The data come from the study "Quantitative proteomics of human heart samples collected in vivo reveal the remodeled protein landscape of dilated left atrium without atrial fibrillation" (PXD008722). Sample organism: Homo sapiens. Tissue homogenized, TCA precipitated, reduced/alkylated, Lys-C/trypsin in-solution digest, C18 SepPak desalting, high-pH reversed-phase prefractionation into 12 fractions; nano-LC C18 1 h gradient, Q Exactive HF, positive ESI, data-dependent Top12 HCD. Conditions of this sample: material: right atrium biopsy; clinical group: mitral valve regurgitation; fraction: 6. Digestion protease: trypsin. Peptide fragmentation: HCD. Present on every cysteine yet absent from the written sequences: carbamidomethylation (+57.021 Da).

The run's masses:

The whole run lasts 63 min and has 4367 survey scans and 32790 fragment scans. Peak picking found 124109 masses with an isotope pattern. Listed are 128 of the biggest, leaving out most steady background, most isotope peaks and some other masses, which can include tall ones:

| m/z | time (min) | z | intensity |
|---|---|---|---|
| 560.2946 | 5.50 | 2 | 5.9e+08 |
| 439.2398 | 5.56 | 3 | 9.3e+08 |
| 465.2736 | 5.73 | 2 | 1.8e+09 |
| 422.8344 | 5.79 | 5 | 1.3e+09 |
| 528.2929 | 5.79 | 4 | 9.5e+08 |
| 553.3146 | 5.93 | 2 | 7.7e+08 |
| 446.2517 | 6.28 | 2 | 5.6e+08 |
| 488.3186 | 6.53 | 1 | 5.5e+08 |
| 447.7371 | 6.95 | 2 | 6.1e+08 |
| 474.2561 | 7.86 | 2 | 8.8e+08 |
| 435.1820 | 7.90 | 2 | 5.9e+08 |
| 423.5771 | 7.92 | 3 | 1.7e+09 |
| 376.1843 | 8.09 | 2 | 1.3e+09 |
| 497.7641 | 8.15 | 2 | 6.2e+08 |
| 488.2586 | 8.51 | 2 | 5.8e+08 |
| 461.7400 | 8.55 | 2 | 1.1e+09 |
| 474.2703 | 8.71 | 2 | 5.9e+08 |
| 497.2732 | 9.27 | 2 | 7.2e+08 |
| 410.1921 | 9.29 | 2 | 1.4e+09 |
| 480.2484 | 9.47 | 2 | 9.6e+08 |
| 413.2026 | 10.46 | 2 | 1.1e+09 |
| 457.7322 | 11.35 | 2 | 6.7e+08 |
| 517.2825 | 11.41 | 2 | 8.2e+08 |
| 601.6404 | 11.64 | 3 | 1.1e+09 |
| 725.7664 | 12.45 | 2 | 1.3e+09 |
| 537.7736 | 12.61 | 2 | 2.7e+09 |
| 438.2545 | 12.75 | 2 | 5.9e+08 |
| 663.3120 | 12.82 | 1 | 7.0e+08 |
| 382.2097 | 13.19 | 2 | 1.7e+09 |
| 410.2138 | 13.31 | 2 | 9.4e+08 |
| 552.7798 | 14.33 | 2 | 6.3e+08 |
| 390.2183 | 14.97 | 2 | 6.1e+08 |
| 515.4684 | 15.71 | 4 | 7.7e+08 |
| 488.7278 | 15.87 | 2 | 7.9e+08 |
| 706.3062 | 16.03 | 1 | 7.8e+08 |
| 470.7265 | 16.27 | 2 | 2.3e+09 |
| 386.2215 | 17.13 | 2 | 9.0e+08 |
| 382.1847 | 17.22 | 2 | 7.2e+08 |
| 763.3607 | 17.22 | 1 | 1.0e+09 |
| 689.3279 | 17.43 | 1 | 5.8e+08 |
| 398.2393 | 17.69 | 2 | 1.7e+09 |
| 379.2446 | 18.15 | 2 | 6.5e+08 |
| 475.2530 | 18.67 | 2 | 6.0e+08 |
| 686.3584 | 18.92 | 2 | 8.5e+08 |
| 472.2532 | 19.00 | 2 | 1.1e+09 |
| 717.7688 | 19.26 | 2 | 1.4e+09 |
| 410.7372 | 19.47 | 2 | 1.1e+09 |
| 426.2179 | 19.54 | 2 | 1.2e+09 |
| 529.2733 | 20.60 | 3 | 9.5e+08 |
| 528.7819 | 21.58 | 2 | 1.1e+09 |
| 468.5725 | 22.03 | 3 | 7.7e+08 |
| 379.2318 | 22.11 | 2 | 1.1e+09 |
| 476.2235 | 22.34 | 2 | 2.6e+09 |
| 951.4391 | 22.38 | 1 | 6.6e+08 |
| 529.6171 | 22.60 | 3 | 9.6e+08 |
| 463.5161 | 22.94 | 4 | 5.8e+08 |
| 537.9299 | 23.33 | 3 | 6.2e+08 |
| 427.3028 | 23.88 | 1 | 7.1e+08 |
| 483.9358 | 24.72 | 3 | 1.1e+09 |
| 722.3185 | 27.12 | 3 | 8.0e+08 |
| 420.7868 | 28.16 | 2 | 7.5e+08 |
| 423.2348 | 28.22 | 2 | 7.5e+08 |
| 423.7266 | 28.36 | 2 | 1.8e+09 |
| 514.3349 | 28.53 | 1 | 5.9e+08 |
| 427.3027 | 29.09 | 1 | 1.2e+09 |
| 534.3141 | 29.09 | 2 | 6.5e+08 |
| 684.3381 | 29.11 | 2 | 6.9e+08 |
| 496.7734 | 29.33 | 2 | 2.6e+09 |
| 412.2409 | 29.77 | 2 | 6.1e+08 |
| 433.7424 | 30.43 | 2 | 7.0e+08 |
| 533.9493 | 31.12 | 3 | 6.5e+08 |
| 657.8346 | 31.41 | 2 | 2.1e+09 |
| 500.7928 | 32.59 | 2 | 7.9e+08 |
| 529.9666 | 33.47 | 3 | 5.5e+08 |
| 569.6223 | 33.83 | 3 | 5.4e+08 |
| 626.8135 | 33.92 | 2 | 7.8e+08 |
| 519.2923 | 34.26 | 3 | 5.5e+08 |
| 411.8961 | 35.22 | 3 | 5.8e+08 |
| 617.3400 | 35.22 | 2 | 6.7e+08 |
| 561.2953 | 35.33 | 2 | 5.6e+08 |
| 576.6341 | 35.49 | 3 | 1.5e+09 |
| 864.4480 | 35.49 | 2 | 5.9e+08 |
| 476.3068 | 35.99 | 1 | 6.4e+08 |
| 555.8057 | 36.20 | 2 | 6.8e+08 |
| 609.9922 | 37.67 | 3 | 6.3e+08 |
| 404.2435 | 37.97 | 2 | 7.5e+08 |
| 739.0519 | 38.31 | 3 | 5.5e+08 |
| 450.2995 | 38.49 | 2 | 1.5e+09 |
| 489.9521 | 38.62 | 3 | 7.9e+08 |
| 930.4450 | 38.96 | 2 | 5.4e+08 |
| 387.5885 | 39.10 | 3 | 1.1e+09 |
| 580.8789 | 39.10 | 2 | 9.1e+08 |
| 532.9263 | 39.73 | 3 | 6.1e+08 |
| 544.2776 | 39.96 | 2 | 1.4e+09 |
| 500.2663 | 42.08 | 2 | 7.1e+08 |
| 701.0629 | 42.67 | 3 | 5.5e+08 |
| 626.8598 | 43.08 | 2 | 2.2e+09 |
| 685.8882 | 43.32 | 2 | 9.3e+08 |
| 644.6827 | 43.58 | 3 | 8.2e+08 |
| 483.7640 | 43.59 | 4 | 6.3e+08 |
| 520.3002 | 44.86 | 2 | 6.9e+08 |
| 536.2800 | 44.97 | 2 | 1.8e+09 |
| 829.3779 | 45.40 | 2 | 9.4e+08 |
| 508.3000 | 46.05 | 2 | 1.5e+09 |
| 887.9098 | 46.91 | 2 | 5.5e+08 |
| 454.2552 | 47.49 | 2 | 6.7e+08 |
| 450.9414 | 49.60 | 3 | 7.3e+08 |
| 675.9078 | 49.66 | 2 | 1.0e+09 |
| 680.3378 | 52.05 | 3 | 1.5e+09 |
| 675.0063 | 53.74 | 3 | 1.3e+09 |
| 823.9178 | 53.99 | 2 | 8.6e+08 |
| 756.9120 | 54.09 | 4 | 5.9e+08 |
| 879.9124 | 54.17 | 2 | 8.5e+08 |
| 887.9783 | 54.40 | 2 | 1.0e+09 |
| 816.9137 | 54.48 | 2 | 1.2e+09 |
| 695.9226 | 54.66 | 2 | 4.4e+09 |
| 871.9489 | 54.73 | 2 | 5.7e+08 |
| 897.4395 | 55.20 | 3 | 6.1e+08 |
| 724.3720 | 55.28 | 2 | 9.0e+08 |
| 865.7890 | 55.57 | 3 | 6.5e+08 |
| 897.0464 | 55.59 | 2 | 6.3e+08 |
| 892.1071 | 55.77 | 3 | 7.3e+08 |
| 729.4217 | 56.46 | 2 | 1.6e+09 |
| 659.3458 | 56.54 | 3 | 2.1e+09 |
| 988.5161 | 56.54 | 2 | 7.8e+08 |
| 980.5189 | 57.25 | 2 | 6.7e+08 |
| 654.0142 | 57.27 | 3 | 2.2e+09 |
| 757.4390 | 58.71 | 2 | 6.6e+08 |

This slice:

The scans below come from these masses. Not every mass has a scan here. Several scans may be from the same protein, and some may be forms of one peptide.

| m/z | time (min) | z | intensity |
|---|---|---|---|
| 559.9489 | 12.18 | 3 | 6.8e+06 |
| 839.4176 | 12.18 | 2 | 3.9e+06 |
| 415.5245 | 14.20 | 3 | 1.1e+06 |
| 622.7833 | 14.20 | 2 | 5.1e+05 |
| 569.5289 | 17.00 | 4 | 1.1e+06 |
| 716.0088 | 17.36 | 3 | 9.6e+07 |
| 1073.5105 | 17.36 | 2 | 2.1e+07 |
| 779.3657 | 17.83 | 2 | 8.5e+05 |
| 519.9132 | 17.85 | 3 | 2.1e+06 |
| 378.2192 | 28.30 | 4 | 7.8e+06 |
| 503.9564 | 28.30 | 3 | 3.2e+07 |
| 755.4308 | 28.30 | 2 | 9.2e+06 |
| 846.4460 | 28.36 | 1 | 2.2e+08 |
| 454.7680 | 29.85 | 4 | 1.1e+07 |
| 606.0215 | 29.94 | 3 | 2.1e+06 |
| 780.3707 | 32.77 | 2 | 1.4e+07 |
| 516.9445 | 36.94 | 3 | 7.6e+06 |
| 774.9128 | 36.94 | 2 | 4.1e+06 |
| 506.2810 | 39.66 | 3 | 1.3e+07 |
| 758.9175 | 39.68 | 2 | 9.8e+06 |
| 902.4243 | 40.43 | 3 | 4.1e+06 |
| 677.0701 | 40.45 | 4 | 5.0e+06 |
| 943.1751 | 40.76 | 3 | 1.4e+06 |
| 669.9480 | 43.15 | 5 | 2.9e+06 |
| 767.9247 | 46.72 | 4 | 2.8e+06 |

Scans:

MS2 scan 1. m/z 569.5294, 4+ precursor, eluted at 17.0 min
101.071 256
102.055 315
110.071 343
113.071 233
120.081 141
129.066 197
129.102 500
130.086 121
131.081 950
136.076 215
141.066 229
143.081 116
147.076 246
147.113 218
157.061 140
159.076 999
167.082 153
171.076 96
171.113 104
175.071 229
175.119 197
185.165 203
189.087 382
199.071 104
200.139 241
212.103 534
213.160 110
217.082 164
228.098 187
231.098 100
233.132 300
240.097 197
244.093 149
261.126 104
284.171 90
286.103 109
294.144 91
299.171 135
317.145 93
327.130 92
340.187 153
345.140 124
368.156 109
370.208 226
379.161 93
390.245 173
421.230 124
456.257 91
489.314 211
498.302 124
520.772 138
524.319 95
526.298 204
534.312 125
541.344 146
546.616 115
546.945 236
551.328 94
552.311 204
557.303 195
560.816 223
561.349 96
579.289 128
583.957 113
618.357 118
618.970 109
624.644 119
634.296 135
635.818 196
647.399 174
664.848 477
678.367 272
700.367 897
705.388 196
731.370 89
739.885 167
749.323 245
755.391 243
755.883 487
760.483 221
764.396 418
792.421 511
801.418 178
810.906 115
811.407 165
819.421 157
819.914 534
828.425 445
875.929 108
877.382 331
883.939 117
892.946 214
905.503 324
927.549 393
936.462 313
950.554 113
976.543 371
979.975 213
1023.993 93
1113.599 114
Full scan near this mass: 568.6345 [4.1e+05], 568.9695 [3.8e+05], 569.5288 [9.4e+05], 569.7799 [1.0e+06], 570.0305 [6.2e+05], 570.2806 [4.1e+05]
Peak identities: 147.113: y1; 390.245: y3; 489.314: y4; 618.357: y5; 705.388: y6; 792.421: y7; 905.503: y8; 976.543: y9; 1113.599: y10; 557.303: y10++; 664.848: y12++; 700.367: y13++; 764.396: y14++; 828.425: y15++; 892.946: y16++; 936.462: y17++; 624.644: y17+++; 979.975: y18++; 159.076: b2; 317.145: b4; 129.102: y1-H2O; 130.086: y1-NH3; 755.391: y14-H2O++; 755.883: y14-NH3++; 819.421: y15-H2O++; 819.914: y15-NH3++; 883.939: y16-H2O++; 141.066: b2-H2O; 212.103: b3-H2O; 131.081: a2; 147.076: int(SS-CO); 157.061: int(SS-H2O); 175.071: int(SS); 189.087: int(SQ(+0.98)-CO); 199.071: int(SQ(+0.98)-H2O); 217.082: int(SQ(+0.98)); 327.130: int(SQ(+0.98)Q-H2O); 345.140: int(SQ(+0.98)Q); 101.071: Q immonium; 102.055: E immonium; 110.071: H immonium
Ranked matches: {"ASASSSQ(+0.98)QQASQHALSSEVSRK": "95%", "ASASSSQQ(+0.98)QASQHALSSEVSRK": "5%"}
Positional isomers that this scan does not fully resolve.

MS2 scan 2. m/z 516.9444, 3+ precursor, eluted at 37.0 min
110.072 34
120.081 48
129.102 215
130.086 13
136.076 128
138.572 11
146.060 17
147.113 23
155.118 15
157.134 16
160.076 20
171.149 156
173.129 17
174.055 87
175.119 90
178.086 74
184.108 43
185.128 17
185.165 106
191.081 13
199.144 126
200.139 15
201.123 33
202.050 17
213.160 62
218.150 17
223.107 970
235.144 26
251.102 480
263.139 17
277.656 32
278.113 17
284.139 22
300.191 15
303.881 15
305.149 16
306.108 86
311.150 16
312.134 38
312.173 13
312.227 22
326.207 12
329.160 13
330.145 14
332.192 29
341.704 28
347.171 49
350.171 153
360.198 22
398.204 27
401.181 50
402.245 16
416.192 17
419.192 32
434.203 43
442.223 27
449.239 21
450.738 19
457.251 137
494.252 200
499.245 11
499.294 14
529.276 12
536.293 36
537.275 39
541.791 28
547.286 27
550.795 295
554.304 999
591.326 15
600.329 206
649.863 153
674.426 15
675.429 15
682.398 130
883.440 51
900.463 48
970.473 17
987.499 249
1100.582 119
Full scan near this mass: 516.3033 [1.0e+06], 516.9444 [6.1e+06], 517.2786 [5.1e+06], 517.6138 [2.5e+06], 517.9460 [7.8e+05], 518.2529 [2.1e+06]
Peak identities: 175.119: y1; 360.198: y3; 457.251: y4; 554.304: y5; 277.656: y5++; 682.398: y6; 341.704: y6++; 900.463: y7; 450.738: y7++; 987.499: y8; 494.252: y8++; 1100.582: y9; 550.795: y9++; 600.329: y10++; 649.863: y11++; 251.102: b2; 350.171: b3; 449.239: b4; 537.275: y5-NH3; 883.440: y7-NH3; 442.223: y7-NH3++; 970.473: y8-NH3; 541.791: y9-H2O++; 591.326: y10-H2O++; 223.107: a2; 171.149: int(VV-CO); 173.129: int(LS-CO); 185.165: int(VL-CO); 199.144: int(VV); 201.123: int(LS); 213.160: int(VL); 235.144: int(YV-CO); 263.139: int(YV); 278.113: int(SW(+31.99)-CO); 300.191: int(VLS); 306.108: int(SW(+31.99)); 312.227: int(VVL); 347.171: int(W(+31.99)K); 401.181: int(LSW(+31.99)-H2O); 416.192: int(SW(+31.99)K-H2O); 419.192: int(LSW(+31.99)); 434.203: int(SW(+31.99)K); 547.286: int(LSW(+31.99)K); 136.076: Y immonium
Ranked matches: {"SYVVLSW(+31.99)KPPGQR": "90%"}

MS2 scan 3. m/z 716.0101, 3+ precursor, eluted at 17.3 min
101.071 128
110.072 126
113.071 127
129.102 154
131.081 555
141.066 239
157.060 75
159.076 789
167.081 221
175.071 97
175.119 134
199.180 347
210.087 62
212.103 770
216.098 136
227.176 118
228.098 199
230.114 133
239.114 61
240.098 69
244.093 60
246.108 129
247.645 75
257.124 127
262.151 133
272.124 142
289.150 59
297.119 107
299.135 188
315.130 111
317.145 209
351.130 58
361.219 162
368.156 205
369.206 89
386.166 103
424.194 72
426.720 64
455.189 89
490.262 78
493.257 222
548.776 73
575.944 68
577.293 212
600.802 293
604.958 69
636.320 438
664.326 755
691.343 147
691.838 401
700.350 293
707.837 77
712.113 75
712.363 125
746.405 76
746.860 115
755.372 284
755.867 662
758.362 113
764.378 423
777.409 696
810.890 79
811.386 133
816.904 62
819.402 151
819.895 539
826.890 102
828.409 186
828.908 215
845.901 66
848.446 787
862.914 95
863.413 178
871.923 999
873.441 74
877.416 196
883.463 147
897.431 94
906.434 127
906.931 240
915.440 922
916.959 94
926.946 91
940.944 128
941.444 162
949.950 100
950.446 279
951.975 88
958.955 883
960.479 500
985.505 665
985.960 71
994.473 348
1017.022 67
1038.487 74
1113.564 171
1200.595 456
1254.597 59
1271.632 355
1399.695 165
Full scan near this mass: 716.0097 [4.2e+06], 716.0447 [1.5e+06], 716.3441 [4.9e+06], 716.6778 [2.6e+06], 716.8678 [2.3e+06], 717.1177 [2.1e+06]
Relative to scan 1, the neutral mass is about 129.08 Da lighter. Recurring here: scan 1's b2 and b4. Shifted by that mass, divided by the ion's charge: scan 1's y16++ to 828.409 (y15++ here), y17++ to 871.923 (y16++ here), y18++ to 915.440 (y17++ here).
Peak identities: 175.119: y1; 262.151: y2; 361.219: y3; 490.262: y4; 577.293: y5; 289.150: y5++; 664.326: y6; 777.409: y7; 848.446: y8; 985.505: y9; 493.257: y9++; 1113.564: y10; 1200.595: y11; 600.802: y11++; 1271.632: y12; 636.320: y12++; 1399.695: y13; 700.350: y13++; 764.378: y14++; 828.409: y15++; 871.923: y16++; 915.440: y17++; 958.955: y18++; 994.473: y19++; 159.076: b2; 230.114: b3; 317.145: b4; 548.776: y10-NH3++; 1254.597: y12-NH3; 691.343: y13-H2O++; 691.838: y13-NH3++; 755.372: y14-H2O++; 755.867: y14-NH3++; 819.402: y15-H2O++; 819.895: y15-NH3++; 862.914: y16-H2O++; 863.413: y16-NH3++; 906.434: y17-H2O++; 906.931: y17-NH3++; 949.950: y18-H2O++; 950.446: y18-NH3++; 985.960: y19-NH3++; 141.066: b2-H2O; 212.103: b3-H2O; 299.135: b4-H2O; 386.166: b5-H2O; 131.081: a2; 157.060: int(SS-H2O); 175.071: int(SS); 216.098: int(SQ); 228.098: int(SAS-H2O); 246.108: int(SAS); 257.124: int(QQ); 424.194: int(ASQH); 101.071: Q immonium; 110.072: H immonium; 828.908: y15++ isotope
Ranked matches: {"ASASSSQQQASQHALSSEVSR": "99%"}

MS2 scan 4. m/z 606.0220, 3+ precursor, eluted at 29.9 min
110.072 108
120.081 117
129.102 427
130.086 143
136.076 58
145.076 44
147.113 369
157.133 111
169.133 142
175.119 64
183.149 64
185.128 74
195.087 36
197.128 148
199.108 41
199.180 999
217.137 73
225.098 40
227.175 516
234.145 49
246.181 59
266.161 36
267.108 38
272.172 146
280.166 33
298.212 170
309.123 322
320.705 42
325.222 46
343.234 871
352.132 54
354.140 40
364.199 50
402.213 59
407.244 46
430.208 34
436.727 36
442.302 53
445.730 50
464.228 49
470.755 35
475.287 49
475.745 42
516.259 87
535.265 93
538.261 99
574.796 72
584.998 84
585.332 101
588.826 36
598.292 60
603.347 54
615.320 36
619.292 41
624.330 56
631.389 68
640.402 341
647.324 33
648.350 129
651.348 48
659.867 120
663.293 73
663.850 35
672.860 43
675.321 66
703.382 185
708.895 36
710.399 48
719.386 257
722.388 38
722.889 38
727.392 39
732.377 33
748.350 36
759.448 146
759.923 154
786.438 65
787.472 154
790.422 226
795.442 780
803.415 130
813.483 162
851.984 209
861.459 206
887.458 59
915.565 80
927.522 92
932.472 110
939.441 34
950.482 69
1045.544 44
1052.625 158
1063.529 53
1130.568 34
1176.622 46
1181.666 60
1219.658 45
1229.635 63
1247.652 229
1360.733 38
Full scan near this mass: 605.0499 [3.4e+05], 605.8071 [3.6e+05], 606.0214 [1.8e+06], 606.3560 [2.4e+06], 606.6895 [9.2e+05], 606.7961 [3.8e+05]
Peak identities: 147.113: y1; 246.181: y2; 343.234: y3; 442.302: y4; 640.402: y6; 320.705: y6++; 787.472: y7; 915.565: y8; 1052.625: y9; 1181.666: y10; 659.867: y11++; 703.382: y12++; 759.923: y13++; 795.442: y14++; 851.984: y15++; 227.175: b2; 298.212: b3; 588.826: b10++; 129.102: y1-H2O; 130.086: y1-NH3; 325.222: y3-H2O; 651.348: y11-NH3++; 786.438: y14-H2O++; 199.180: a2; 157.133: int(LA-CO); 169.133: int(VP-CO); 185.128: int(LA); 197.128: int(VP); 199.108: int(PT); 225.098: int(SH); 266.161: int(HK); 267.108: int(HE); 354.140: int(SHE); 110.072: H immonium; 120.081: F immonium
Ranked matches: {"LLALSHEHKFPTVPVK": "99%"}
Likely co-fragmented peptide: FGM(+15.99)AAALAGTMR, 2+, precursor 606.80. Ions: 175.119: y1; 352.132: b3; 464.228: y4; 535.265: y5; 648.350: y6; 719.386: y7; 790.422: y8; 861.459: y9

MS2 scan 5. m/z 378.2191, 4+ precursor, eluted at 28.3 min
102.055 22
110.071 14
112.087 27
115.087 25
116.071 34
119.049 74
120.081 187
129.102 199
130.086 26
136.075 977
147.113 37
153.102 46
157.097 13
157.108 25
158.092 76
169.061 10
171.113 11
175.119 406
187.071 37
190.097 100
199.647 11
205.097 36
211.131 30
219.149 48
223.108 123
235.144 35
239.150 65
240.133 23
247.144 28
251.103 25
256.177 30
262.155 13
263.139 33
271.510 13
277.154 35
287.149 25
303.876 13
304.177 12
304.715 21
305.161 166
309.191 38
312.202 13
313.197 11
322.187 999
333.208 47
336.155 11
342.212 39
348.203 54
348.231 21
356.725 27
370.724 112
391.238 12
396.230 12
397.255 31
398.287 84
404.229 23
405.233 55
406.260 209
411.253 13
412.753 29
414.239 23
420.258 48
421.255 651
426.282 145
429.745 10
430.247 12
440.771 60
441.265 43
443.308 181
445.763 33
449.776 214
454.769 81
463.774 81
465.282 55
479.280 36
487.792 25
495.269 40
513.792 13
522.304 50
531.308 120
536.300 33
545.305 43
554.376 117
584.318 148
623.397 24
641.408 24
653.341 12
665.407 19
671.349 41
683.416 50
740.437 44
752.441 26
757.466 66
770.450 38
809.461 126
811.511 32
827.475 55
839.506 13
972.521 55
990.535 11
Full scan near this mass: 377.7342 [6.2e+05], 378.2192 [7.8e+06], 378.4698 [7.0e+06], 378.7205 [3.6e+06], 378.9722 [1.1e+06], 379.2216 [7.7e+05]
Peak identities: 175.119: y1; 322.187: y2; 421.255: y3; 211.131: y3++; 584.318: y4; 671.349: y5; 256.177: b2; 313.197: b3; 426.282: b4; 554.376: b5; 683.416: b6; 342.212: b6++; 740.437: b7; 370.724: b7++; 839.506: b8; 420.258: b8++; 463.774: b9++; 545.305: b10++; 157.108: y1-H2O; 158.092: y1-NH3; 304.177: y2-H2O; 305.161: y2-NH3; 404.229: y3-NH3; 653.341: y5-H2O; 239.150: b2-NH3; 120.081: b2-NH3++; 665.407: b6-H2O; 333.208: b6-H2O++; 411.253: b8-H2O++; 454.769: b9-H2O++; 536.300: b10-H2O++; 398.287: a4; 811.511: a8; 129.102: int(GV-CO); 157.097: int(GV); 169.061: int(EG-H2O); 171.113: int(GL); 187.071: int(EG); 219.149: int(VF-CO); 223.108: int(SY-CO); 235.144: int(YV-CO); 247.144: int(VF); 251.103: int(SY); 263.139: int(YV); 102.055: E immonium; 112.087: R-NH3 immonium; 136.075: Y immonium
Ranked matches: {"VRGLKEGVSYVFR": "99%"}

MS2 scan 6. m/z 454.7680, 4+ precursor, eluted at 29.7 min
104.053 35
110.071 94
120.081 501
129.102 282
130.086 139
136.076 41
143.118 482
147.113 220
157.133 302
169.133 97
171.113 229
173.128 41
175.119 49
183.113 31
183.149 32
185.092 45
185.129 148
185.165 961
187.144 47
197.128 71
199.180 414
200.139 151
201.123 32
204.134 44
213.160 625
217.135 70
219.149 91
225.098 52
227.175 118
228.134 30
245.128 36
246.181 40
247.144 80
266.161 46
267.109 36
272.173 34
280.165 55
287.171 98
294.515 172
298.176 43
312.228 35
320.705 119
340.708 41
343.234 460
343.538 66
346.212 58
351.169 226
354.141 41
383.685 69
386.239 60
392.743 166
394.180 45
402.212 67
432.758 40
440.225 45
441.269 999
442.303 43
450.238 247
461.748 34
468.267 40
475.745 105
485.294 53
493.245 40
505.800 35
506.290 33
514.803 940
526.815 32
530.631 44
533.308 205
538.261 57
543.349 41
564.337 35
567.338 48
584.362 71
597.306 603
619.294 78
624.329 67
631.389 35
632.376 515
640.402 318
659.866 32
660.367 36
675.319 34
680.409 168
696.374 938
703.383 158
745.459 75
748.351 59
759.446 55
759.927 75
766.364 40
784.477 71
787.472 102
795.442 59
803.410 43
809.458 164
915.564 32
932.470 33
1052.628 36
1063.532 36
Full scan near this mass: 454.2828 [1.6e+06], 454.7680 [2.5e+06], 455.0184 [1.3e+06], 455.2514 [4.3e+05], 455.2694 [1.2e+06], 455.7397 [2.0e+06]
The same neutral mass as scan 4, in a different charge state and at about the same time. Recurring here: scan 4's y6++, y7, y8, y9, y11++, y12++, y13++ and y14++.
Peak identities: 147.113: y1; 246.181: y2; 343.234: y3; 442.303: y4; 543.349: y5; 640.402: y6; 320.705: y6++; 787.472: y7; 915.564: y8; 1052.628: y9; 526.815: y9++; 659.866: y11++; 703.383: y12++; 759.927: y13++; 795.442: y14++; 530.631: y14+++; 227.175: b2; 129.102: y1-H2O; 130.086: y1-NH3; 506.290: b9-H2O++; 199.180: a2; 280.165: int(PTV-H2O); 298.176: int(PTV); 354.141: int(SHE); 110.071: H immonium; 120.081: F immonium; 660.367: y11++ isotope
Ranked matches: {"LLALSHEHKFPTVPVK": "99%"}

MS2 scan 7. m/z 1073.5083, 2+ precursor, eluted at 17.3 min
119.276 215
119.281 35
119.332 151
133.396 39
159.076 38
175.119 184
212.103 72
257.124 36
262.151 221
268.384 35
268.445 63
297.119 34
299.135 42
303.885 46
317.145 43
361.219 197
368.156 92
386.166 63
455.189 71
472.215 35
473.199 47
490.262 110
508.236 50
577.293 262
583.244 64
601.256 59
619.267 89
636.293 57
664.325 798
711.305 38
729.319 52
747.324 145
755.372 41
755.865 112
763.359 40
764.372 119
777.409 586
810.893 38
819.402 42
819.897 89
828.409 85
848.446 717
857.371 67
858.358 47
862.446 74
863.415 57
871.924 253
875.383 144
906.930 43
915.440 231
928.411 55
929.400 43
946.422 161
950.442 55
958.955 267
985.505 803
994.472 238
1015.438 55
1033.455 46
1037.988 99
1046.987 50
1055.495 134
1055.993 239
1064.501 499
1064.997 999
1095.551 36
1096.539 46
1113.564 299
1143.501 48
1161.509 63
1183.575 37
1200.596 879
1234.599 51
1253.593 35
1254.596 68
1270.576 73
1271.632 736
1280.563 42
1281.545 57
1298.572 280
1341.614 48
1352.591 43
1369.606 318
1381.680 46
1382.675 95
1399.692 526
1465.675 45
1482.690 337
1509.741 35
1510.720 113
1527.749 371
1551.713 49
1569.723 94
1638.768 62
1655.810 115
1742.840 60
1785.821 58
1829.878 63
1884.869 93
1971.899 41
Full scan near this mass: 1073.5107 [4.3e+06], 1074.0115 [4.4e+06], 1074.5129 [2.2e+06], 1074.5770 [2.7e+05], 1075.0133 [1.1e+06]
The same neutral mass as scan 3, at another charge and at about the same time. Recurring here: that scan's y12, y13, y14++, y15++, y16++, y17++, y18++ and y19++.
Peak identities: 175.119: y1; 262.151: y2; 361.219: y3; 490.262: y4; 577.293: y5; 664.325: y6; 777.409: y7; 848.446: y8; 985.505: y9; 1113.564: y10; 1200.596: y11; 1271.632: y12; 1399.692: y13; 1527.749: y14; 764.372: y14++; 1655.810: y15; 828.409: y15++; 1742.840: y16; 871.924: y16++; 1829.878: y17; 915.440: y17++; 958.955: y18++; 994.472: y19++; 1037.988: y20++; 159.076: b2; 317.145: b4; 619.267: b7; 747.324: b8; 875.383: b9; 946.422: b10; 1033.455: b11; 1161.509: b12; 1298.572: b13; 1369.606: b14; 1482.690: b15; 1569.723: b16; 1884.869: b19; 1971.899: b20; 1095.551: y10-H2O; 1096.539: y10-NH3; 1183.575: y11-NH3; 1254.596: y12-NH3; 1381.680: y13-H2O; 1382.675: y13-NH3; 1509.741: y14-H2O; 1510.720: y14-NH3; 755.372: y14-H2O++; 755.865: y14-NH3++; 819.402: y15-H2O++; 819.897: y15-NH3++; 863.415: y16-NH3++; 906.930: y17-NH3++; 950.442: y18-NH3++; 212.103: b3-H2O; 299.135: b4-H2O; 386.166: b5-H2O; 473.199: b6-H2O; 601.256: b7-H2O; 729.319: b8-H2O; 857.371: b9-H2O; 858.358: b9-NH3; 928.411: b10-H2O; 929.400: b10-NH3; 1015.438: b11-H2O; 1143.501: b12-H2O; 1280.563: b13-H2O; 1281.545: b13-NH3; 1352.591: b14-NH3; 1465.675: b15-NH3; 1551.713: b16-H2O; 1270.576: a13; 1341.614: a14; 1064.501: precursor-H2O++; 1064.997: precursor-NH3++; 257.124: int(QQ); 472.215: int(SQQQ)
Ranked matches: {"ASASSSQQQASQHALSSEVSR": "99%"}

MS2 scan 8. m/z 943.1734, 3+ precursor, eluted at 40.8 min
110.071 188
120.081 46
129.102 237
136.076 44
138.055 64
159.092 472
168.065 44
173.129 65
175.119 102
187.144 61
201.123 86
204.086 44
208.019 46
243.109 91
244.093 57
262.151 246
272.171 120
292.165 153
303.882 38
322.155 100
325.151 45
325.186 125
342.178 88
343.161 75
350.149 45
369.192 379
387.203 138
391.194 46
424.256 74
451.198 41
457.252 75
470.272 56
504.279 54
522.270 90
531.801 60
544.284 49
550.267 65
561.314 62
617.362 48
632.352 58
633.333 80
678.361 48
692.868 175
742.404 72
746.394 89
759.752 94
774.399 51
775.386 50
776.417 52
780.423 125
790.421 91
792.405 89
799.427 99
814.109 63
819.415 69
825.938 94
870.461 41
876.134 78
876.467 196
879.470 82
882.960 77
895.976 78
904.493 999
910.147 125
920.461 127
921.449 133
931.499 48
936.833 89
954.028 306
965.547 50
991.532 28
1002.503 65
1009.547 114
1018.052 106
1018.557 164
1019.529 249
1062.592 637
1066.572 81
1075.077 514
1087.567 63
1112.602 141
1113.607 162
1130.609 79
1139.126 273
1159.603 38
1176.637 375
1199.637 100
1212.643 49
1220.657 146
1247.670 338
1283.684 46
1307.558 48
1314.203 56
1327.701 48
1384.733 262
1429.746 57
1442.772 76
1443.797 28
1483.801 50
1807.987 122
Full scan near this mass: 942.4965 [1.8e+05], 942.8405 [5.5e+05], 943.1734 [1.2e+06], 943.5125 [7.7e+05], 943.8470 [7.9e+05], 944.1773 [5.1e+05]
Peak identities: 175.119: y1; 262.151: y2; 391.194: y3; 504.279: y4; 617.362: y5; 780.423: y6; 965.547: y8; 1062.592: y9; 531.801: y9++; 1176.637: y10; 1247.670: y11; 1384.733: y12; 692.868: y12++; 1483.801: y13; 742.404: y13++; 799.427: y14++; 1807.987: y16; 904.493: y16++; 954.028: y17++; 1018.052: y18++; 1075.077: y19++; 1139.126: y20++; 1220.657: y21++; 814.109: y21+++; 876.134: y22+++; 201.123: b2; 387.203: b3; 550.267: b4; 678.361: b5; 792.405: b6; 920.461: b7; 1019.529: b8; 1442.772: b12; 790.421: b13++; 825.938: b14++; 882.960: b15++; 931.499: b16++; 1159.603: y10-NH3; 895.976: y16-NH3++; 1009.547: y18-NH3++; 1066.572: y19-NH3++; 1130.609: y20-NH3++; 369.192: b3-H2O; 774.399: b6-H2O; 1002.503: b8-NH3; 1212.643: b10-NH3; 173.129: a2; 522.270: a4; 991.532: a8; 936.833: precursor-H2O+++; 243.109: int(NQ); 292.165: int(YK); 322.155: int(WY-CO); 325.186: int(QVP); 342.178: int(NQV); 350.149: int(WY); 424.256: int(VPIN); 451.198: int(TWY); 470.272: int(KNQV); 561.314: int(PINVH); 632.352: int(PINVHA); 110.071: H immonium; 136.076: Y immonium; 159.092: W immonium; 876.467: y22+++ isotope; 1018.557: y18++ isotope
Ranked matches: {"VTWYKNQVPINVHANPGKYIIESR as its M+1 isotope": "99%"}

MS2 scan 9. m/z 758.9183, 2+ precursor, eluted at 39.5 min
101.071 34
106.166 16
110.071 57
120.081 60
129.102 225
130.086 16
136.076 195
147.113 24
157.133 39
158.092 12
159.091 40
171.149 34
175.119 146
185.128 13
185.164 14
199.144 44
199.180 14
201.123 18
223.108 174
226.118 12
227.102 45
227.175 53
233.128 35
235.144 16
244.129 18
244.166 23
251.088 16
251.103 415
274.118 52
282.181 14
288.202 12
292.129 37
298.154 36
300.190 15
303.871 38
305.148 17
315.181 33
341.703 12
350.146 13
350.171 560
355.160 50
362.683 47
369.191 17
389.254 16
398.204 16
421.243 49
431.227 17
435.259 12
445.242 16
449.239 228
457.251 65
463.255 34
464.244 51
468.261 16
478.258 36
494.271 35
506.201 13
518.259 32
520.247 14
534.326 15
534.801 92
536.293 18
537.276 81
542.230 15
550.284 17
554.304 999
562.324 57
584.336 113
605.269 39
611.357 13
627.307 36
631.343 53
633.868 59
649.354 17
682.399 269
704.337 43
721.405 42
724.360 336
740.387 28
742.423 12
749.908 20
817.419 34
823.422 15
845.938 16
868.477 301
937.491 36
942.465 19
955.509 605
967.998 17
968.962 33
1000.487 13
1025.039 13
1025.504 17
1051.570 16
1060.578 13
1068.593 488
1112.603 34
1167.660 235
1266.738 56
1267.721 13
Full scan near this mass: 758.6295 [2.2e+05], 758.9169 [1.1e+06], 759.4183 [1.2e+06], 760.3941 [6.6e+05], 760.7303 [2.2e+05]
Relative to scan 2, this peptide measures about 31.99 Da lighter. Shared peaks include that scan's b2, b3, b4, y1, y4, y5, y6 and y6++. Shifted by that mass, divided by the ion's charge: scan 2's y7 to 868.477, y8 to 955.509, y8++ to 478.258, y9 to 1068.593, y9++ to 534.801.
Peak identities: 175.119: y1; 457.251: y4; 554.304: y5; 682.399: y6; 341.703: y6++; 868.477: y7; 955.509: y8; 478.258: y8++; 1068.593: y9; 534.801: y9++; 1167.660: y10; 584.336: y10++; 1266.738: y11; 633.868: y11++; 251.103: b2; 350.171: b3; 449.239: b4; 562.324: b5; 649.354: b6; 1060.578: b9; 158.092: y1-NH3; 537.276: y5-NH3; 937.491: y8-H2O; 1051.570: y9-NH3; 431.227: b4-H2O; 631.343: b6-H2O; 817.419: b7-H2O; 223.108: a2; 421.243: a4; 534.326: a5; 749.908: precursor-H2O++; 171.149: int(VV-CO); 199.144: int(VV); 201.123: int(LS); 274.118: int(SW); 282.181: int(VLS-H2O); 300.190: int(VLS); 315.181: int(WK); 101.071: Q immonium; 136.076: Y immonium; 159.091: W immonium
Ranked matches: {"SYVVLSWKPPGQR": "99%"}

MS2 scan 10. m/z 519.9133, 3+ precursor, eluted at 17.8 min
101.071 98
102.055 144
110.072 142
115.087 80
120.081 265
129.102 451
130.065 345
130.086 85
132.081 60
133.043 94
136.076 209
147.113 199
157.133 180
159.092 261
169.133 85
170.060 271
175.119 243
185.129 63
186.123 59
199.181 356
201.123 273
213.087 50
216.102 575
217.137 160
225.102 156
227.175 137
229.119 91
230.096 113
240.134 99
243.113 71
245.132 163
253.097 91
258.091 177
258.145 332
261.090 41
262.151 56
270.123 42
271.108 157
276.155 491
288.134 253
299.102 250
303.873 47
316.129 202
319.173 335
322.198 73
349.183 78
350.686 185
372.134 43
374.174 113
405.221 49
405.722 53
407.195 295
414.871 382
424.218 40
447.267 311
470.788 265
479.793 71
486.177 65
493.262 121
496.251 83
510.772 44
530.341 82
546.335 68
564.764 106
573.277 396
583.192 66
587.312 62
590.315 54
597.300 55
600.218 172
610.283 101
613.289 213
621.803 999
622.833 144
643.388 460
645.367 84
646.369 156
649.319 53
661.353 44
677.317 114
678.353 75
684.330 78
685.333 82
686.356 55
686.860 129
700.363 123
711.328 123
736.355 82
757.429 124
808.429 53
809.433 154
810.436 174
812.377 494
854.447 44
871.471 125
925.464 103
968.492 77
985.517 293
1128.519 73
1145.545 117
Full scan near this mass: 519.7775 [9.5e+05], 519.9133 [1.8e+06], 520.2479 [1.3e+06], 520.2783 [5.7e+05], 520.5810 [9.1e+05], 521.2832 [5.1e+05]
Peak identities: 175.119: y1; 262.151: y2; 319.173: y3; 447.267: y4; 546.335: y5; 643.388: y6; 322.198: y6++; 757.429: y7; 871.471: y8; 985.517: y9; 493.262: y9++; 1145.545: y10; 573.277: y10++; 621.803: y11++; 414.871: y11+++; 316.129: b2; 854.447: y8-NH3; 968.492: y9-NH3; 1128.519: y10-NH3; 564.764: y10-NH3++; 613.289: y11-NH3++; 677.317: y12-H2O++; 288.134: a2; 372.134: int(PCN); 486.177: int(PCNN); 600.218: int(PCNNN); 102.055: E immonium; 133.043: C(cam) immonium; 159.092: W immonium
Ranked matches: {"WEPCNNNPVKGSR": "99%"}
Likely co-fragmented peptide: EKDIQEESTFSSR, 3+, precursor 519.25. Ions: 258.145: b2; 349.183: y3; 496.251: y4; 597.300: y5; 684.330: y6

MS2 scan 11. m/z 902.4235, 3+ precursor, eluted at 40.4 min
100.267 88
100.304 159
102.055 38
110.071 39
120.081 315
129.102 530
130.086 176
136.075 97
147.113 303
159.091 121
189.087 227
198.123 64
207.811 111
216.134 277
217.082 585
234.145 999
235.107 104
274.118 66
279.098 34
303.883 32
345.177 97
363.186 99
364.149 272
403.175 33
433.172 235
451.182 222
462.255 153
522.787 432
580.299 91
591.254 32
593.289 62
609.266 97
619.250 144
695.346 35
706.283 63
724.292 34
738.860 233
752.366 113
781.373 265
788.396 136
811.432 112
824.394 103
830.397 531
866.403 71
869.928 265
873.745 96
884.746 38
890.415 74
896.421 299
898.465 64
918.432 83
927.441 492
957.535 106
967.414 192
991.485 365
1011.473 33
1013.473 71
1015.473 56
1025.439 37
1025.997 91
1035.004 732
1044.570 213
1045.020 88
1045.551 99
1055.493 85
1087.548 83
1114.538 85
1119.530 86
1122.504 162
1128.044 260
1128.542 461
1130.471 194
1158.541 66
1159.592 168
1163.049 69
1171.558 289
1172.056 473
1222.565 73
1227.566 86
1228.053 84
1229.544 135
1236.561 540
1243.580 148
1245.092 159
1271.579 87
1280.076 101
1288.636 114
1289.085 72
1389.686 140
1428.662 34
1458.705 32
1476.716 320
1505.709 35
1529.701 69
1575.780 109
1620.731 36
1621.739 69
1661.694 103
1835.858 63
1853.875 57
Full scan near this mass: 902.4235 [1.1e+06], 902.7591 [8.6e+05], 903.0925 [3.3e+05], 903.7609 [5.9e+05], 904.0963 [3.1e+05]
Peak identities: 147.113: y1; 234.145: y2; 363.186: y3; 462.255: y4; 957.535: y8; 1044.570: y9; 522.787: y9++; 1159.592: y10; 580.299: y10++; 1288.636: y11; 1389.686: y12; 695.346: y12++; 1476.716: y13; 738.860: y13++; 1575.780: y14; 788.396: y14++; 869.928: y15++; 1853.875: y16; 927.441: y16++; 991.485: y17++; 1035.004: y18++; 1128.044: y19++; 1171.558: y20++; 781.373: y20+++; 1245.092: y21++; 830.397: y21+++; 217.082: b2; 364.149: b3; 451.182: b4; 724.292: b6; 967.414: b8; 1130.471: b9; 1229.544: b10; 1661.694: b14; 1122.504: b19++; 1236.561: b21++; 1280.076: b22++; 129.102: y1-H2O; 130.086: y1-NH3; 216.134: y2-H2O; 345.177: y3-H2O; 1458.705: y13-H2O; 1835.858: y16-H2O; 918.432: y16-H2O++; 1025.997: y18-H2O++; 1119.530: y19-NH3++; 433.172: b4-H2O; 619.250: b5-H2O; 706.283: b6-H2O; 1227.566: b21-H2O++; 1228.053: b21-NH3++; 189.087: a2; 896.421: precursor-H2O+++; 235.107: int(FS); 274.118: int(SW); 279.098: int(DY); 102.055: E immonium; 120.081: F immonium; 136.075: Y immonium; 159.091: W immonium; 1128.542: y19++ isotope; 1172.056: y20++ isotope
Ranked matches: {"SEFSWSKDYVSTEDSPRLEVESK": "99%"}

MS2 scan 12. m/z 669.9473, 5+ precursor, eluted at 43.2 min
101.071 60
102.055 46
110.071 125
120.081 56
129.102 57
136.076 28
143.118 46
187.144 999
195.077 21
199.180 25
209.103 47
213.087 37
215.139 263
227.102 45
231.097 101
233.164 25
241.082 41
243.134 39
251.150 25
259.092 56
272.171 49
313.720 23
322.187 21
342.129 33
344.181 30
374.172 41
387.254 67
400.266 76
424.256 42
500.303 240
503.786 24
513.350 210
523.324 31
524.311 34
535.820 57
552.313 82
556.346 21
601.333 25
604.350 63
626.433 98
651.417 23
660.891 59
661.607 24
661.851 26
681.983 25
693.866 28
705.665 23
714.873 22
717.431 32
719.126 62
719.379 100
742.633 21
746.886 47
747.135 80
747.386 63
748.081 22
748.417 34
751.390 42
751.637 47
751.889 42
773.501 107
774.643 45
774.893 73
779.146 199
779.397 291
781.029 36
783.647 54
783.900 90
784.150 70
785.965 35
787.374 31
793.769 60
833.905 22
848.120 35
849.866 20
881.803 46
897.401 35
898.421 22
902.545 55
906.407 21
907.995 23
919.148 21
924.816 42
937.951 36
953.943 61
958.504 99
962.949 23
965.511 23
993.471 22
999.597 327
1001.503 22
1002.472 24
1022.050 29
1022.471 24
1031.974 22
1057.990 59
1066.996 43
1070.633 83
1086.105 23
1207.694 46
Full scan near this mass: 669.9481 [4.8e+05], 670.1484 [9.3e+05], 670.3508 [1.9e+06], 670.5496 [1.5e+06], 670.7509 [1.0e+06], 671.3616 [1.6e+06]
Peak identities: 272.171: y2; 400.266: y3; 513.350: y4; 626.433: y5; 313.720: y5++; 773.501: y6; 387.254: y6++; 902.545: y7; 999.597: y8; 500.303: y8++; 1070.633: y9; 535.820: y9++; 1207.694: y10; 604.350: y10++; 660.891: y11++; 717.431: y12++; 785.965: y13++; 524.311: y13+++; 907.995: y15++; 965.511: y16++; 1022.050: y17++; 1086.105: y18++; 748.081: y19+++; 793.769: y20+++; 848.120: y21+++; 881.803: y22+++; 924.816: y23+++; 958.504: y24+++; 215.139: b2; 344.181: b3; 187.144: a2; 209.103: int(HA); 213.087: int(ET-H2O); 227.102: int(PE); 231.097: int(ET); 241.082: int(EE-H2O); 243.134: int(LE); 251.150: int(HL); 259.092: int(EE); 322.187: int(LHA); 374.172: int(PEF); 102.055: E immonium; 110.071: H immonium; 120.081: F immonium; 136.076: Y immonium; 748.417: y19+++ isotope
Ranked matches: {"TLEETETYHAKLN(+0.98)EDHLLHAPEFIIKPR": "98%"}

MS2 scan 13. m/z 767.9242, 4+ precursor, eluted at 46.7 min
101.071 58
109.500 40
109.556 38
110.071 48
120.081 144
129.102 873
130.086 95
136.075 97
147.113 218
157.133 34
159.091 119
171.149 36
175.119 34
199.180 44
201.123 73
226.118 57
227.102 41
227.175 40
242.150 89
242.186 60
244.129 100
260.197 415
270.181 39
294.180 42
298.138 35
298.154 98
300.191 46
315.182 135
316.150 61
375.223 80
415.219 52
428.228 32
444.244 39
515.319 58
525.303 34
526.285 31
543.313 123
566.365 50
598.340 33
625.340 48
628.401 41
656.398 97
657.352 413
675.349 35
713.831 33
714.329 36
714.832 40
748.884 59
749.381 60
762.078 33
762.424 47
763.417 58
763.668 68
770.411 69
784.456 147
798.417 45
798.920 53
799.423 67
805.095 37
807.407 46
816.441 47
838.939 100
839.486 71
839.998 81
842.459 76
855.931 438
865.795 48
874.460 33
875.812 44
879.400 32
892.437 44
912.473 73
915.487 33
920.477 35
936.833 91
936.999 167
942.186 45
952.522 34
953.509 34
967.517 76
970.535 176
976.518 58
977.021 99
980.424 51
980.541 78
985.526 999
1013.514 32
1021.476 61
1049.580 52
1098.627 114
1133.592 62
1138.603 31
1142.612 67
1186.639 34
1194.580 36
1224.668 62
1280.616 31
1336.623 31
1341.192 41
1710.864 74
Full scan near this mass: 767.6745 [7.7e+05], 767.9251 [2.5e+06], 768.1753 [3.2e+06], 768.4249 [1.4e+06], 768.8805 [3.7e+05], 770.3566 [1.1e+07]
Peak identities: 147.113: y1; 260.197: y2; 375.223: y3; 1138.603: y10; 770.411: y14++; 838.939: y15++; 936.999: y17++; 985.526: y18++; 657.352: y18+++; 1049.580: y19++; 842.459: y22+++; 942.186: y25+++; 244.129: b2; 444.244: b4; 543.313: b5; 656.398: b6; 784.456: b7; 970.535: b8; 1098.627: b9; 598.340: b10++; 816.441: b22+++; 936.833: b25+++; 129.102: y1-H2O; 130.086: y1-NH3; 242.186: y2-H2O; 976.518: y18-H2O++; 977.021: y18-NH3++; 226.118: b2-H2O; 227.102: b2-NH3; 525.303: b5-H2O; 526.285: b5-NH3; 952.522: b8-H2O; 953.509: b8-NH3; 515.319: a5; 628.401: a6; 763.417: precursor-NH3++++; 201.123: int(SL); 242.150: int(LQ); 294.180: int(PPV); 298.138: int(DSL-H2O); 300.191: int(SLV); 315.182: int(WK); 316.150: int(DSL); 415.219: int(DSLV); 428.228: int(LQW); 101.071: Q immonium; 110.071: H immonium; 120.081: F immonium; 136.075: Y immonium; 159.091: W immonium; 763.668: precursor-NH3++++ isotope
Ranked matches: {"KDSLVLQWKPPVHSGRTPVTGYFVDLK as its M+1 isotope": "99%"}

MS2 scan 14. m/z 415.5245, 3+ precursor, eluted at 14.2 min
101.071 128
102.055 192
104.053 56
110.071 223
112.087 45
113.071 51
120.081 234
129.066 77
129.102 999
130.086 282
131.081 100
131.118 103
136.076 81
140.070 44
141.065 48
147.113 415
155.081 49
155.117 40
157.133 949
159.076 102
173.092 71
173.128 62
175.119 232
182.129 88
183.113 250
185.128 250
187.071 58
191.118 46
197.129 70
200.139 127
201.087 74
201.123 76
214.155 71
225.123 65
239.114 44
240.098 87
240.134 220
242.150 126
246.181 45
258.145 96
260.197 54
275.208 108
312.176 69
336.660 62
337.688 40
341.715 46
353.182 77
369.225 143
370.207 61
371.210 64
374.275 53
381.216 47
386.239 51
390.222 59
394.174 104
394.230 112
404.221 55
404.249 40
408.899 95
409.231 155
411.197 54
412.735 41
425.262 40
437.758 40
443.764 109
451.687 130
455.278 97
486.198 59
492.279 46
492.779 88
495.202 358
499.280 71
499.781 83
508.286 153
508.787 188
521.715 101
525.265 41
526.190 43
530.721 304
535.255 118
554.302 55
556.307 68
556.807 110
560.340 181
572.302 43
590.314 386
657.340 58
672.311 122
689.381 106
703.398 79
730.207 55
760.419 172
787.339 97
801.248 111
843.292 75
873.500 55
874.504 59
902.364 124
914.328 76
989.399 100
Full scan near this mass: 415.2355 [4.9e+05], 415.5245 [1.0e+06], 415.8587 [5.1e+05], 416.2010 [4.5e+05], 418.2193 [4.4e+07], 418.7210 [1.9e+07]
Peak identities: 147.113: y1; 260.197: y2; 535.255: y4; 672.311: y5; 336.660: y5++; 787.339: y6; 394.174: y6++; 902.364: y7; 451.687: y7++; 989.399: y8; 495.202: y8++; 530.721: y9++; 185.128: b2; 129.102: y1-H2O; 130.086: y1-NH3; 486.198: y8-H2O++; 521.715: y9-H2O++; 157.133: a2; 110.071: H immonium
Ranked matches: {"ALASDDHCN(+0.98)LK": "99%"}

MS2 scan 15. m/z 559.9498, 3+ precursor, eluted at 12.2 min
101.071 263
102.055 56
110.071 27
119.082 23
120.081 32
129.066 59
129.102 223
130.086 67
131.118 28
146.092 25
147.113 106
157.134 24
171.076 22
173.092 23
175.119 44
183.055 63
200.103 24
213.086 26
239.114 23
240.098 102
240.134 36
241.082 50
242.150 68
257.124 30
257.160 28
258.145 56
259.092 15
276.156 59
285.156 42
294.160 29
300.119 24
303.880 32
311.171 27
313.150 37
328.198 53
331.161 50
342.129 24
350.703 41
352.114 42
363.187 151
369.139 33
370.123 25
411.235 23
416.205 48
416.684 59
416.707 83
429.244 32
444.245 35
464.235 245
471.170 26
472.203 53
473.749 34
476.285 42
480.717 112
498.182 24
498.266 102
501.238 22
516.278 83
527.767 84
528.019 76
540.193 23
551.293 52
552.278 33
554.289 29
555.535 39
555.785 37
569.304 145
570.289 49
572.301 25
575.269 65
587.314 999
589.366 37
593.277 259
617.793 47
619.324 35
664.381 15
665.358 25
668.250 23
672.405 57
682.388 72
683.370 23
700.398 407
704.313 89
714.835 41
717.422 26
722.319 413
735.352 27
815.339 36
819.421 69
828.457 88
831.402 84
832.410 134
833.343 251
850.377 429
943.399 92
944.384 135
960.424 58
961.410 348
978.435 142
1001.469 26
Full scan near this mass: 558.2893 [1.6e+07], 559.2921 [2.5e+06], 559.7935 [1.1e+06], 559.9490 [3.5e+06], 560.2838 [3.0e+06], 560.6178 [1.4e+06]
Peak identities: 147.113: y1; 276.156: y2; 363.187: y3; 464.235: y4; 593.277: y5; 722.319: y6; 850.377: y7; 978.435: y8; 257.160: b2; 328.198: b3; 429.244: b4; 516.278: b5; 587.314: b6; 294.160: b6++; 700.398: b7; 350.703: b7++; 828.457: b8; 129.102: y1-H2O; 130.086: y1-NH3; 258.145: y2-H2O; 173.092: y3-H2O++; 575.269: y5-H2O; 704.313: y6-H2O; 416.684: y7-H2O++; 960.424: y8-H2O; 961.410: y8-NH3; 480.717: y8-H2O++; 240.134: b2-NH3; 120.081: b2-H2O++; 311.171: b3-NH3; 411.235: b4-H2O; 498.266: b5-H2O; 569.304: b6-H2O; 570.289: b6-NH3; 285.156: b6-H2O++; 682.388: b7-H2O; 683.370: b7-NH3; 672.405: a7; 200.103: int(QA); 241.082: int(EE-H2O); 242.150: int(LQ); 257.124: int(QQ); 259.092: int(EE); 331.161: int(ATSA); 101.071: Q immonium; 102.055: E immonium
Ranked matches: {"KQATSALQQEETSEK": "99%"}

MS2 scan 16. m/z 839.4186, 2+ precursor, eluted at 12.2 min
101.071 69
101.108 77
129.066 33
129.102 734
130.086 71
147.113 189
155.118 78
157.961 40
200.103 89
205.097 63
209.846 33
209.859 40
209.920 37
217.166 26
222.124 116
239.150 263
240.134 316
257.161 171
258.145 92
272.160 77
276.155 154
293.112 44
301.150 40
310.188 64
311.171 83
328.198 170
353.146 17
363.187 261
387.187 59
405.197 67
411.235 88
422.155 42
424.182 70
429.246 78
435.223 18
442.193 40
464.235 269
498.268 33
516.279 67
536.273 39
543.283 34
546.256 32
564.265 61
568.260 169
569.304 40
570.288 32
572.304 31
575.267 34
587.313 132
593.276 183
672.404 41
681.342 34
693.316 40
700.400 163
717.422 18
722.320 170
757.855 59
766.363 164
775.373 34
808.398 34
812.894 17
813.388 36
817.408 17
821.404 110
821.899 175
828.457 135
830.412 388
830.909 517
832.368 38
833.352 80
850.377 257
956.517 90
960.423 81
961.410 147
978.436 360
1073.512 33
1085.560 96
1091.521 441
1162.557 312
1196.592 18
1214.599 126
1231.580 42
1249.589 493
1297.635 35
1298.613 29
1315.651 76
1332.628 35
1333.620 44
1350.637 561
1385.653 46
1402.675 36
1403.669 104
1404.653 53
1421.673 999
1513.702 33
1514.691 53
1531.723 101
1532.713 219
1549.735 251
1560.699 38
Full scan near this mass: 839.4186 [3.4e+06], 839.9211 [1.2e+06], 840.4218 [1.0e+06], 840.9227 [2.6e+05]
The same neutral mass as scan 15, at another charge and at about the same time. The peaks in common include scan 15's y1, y2, y3, y4, y5, y6, y7 and y8.
Peak identities: 147.113: y1; 276.155: y2; 363.187: y3; 464.235: y4; 593.276: y5; 722.320: y6; 850.377: y7; 978.436: y8; 1091.521: y9; 1162.557: y10; 1249.589: y11; 1350.637: y12; 1421.673: y13; 1549.735: y14; 775.373: y14++; 257.161: b2; 328.198: b3; 429.246: b4; 516.279: b5; 587.313: b6; 700.400: b7; 828.457: b8; 956.517: b9; 1085.560: b10; 543.283: b10++; 1214.599: b11; 1315.651: b12; 1402.675: b13; 1531.723: b14; 766.363: b14++; 129.102: y1-H2O; 130.086: y1-NH3; 258.145: y2-H2O; 575.267: y5-H2O; 832.368: y7-H2O; 833.352: y7-NH3; 960.423: y8-H2O; 961.410: y8-NH3; 1073.512: y9-H2O; 1231.580: y11-H2O; 1332.628: y12-H2O; 1333.620: y12-NH3; 1403.669: y13-H2O; 1404.653: y13-NH3; 1532.713: y14-NH3; 239.150: b2-H2O; 240.134: b2-NH3; 310.188: b3-H2O; 311.171: b3-NH3; 411.235: b4-H2O; 498.268: b5-H2O; 569.304: b6-H2O; 570.288: b6-NH3; 1196.592: b11-H2O; 1297.635: b12-H2O; 1298.613: b12-NH3; 1385.653: b13-NH3; 1513.702: b14-H2O; 1514.691: b14-NH3; 757.855: b14-NH3++; 101.108: a1; 672.404: a7; 830.412: precursor-H2O++; 830.909: precursor-NH3++; 200.103: int(QA); 272.160: int(SAL); 301.150: int(QAT); 101.071: Q immonium
Ranked matches: {"KQATSALQQEETSEK": "99%"}

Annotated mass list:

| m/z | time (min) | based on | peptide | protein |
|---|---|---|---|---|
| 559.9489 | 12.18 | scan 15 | KQATSALQQEETSEK | MYOM1 |
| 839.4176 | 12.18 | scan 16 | KQATSALQQEETSEK | MYOM1 |
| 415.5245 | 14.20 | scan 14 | ALASDDHCN(+0.98)LK | MYOM1 |
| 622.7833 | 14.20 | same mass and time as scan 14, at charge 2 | ALASDDHCN(+0.98)LK | MYOM1 |
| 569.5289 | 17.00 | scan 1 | ASASSSQ(+0.98)QQASQHALSSEVSRK (site uncertain) | MYOM1 |
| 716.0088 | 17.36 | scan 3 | ASASSSQQQASQHALSSEVSR | MYOM1 |
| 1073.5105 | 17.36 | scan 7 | ASASSSQQQASQHALSSEVSR | MYOM1 |
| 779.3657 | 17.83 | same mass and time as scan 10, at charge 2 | WEPCNNNPVKGSR | MYOM1 |
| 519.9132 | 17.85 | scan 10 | WEPCNNNPVKGSR | MYOM1 |
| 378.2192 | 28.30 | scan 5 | VRGLKEGVSYVFR | MYOM1 |
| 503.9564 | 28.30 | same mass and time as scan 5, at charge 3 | VRGLKEGVSYVFR | MYOM1 |
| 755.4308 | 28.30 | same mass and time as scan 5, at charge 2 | VRGLKEGVSYVFR | MYOM1 |
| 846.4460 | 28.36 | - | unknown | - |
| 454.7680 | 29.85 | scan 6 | LLALSHEHKFPTVPVK | MYOM1 |
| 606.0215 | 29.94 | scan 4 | LLALSHEHKFPTVPVK | MYOM1 |
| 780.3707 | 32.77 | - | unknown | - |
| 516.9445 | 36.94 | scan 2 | SYVVLSW(+31.99)KPPGQR | MYOM1 |
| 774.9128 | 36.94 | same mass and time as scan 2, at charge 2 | SYVVLSW(+31.99)KPPGQR | MYOM1 |
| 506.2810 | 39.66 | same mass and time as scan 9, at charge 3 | SYVVLSWKPPGQR | MYOM1 |
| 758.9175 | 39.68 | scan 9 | SYVVLSWKPPGQR | MYOM1 |
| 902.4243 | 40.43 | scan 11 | SEFSWSKDYVSTEDSPRLEVESK | MYOM1 |
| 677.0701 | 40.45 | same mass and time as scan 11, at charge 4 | SEFSWSKDYVSTEDSPRLEVESK | MYOM1 |
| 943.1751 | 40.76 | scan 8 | VTWYKNQVPINVHANPGKYIIESR as its M+1 isotope | MYOM1 |
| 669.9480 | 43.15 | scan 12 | TLEETETYHAKLN(+0.98)EDHLLHAPEFIIKPR | MYOM1 |
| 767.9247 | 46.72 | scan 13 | KDSLVLQWKPPVHSGRTPVTGYFVDLK as its M+1 isotope | MYOM1 |

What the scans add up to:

- Scans 1, 2, 3, 4, 5, 6, 7, 8, 9, 10, 11, 12, 13, 14, 15 and 16: 12 peptides of Myomesin-1 (MYOM1, P52179). These scans cover residues 64-85, 224-238, 257-284, 308-331, 652-664, 783-795, 1052-1078, 1102-1114, 1167-1189, 1232-1247 and 1612-1622 of its 1685 residues.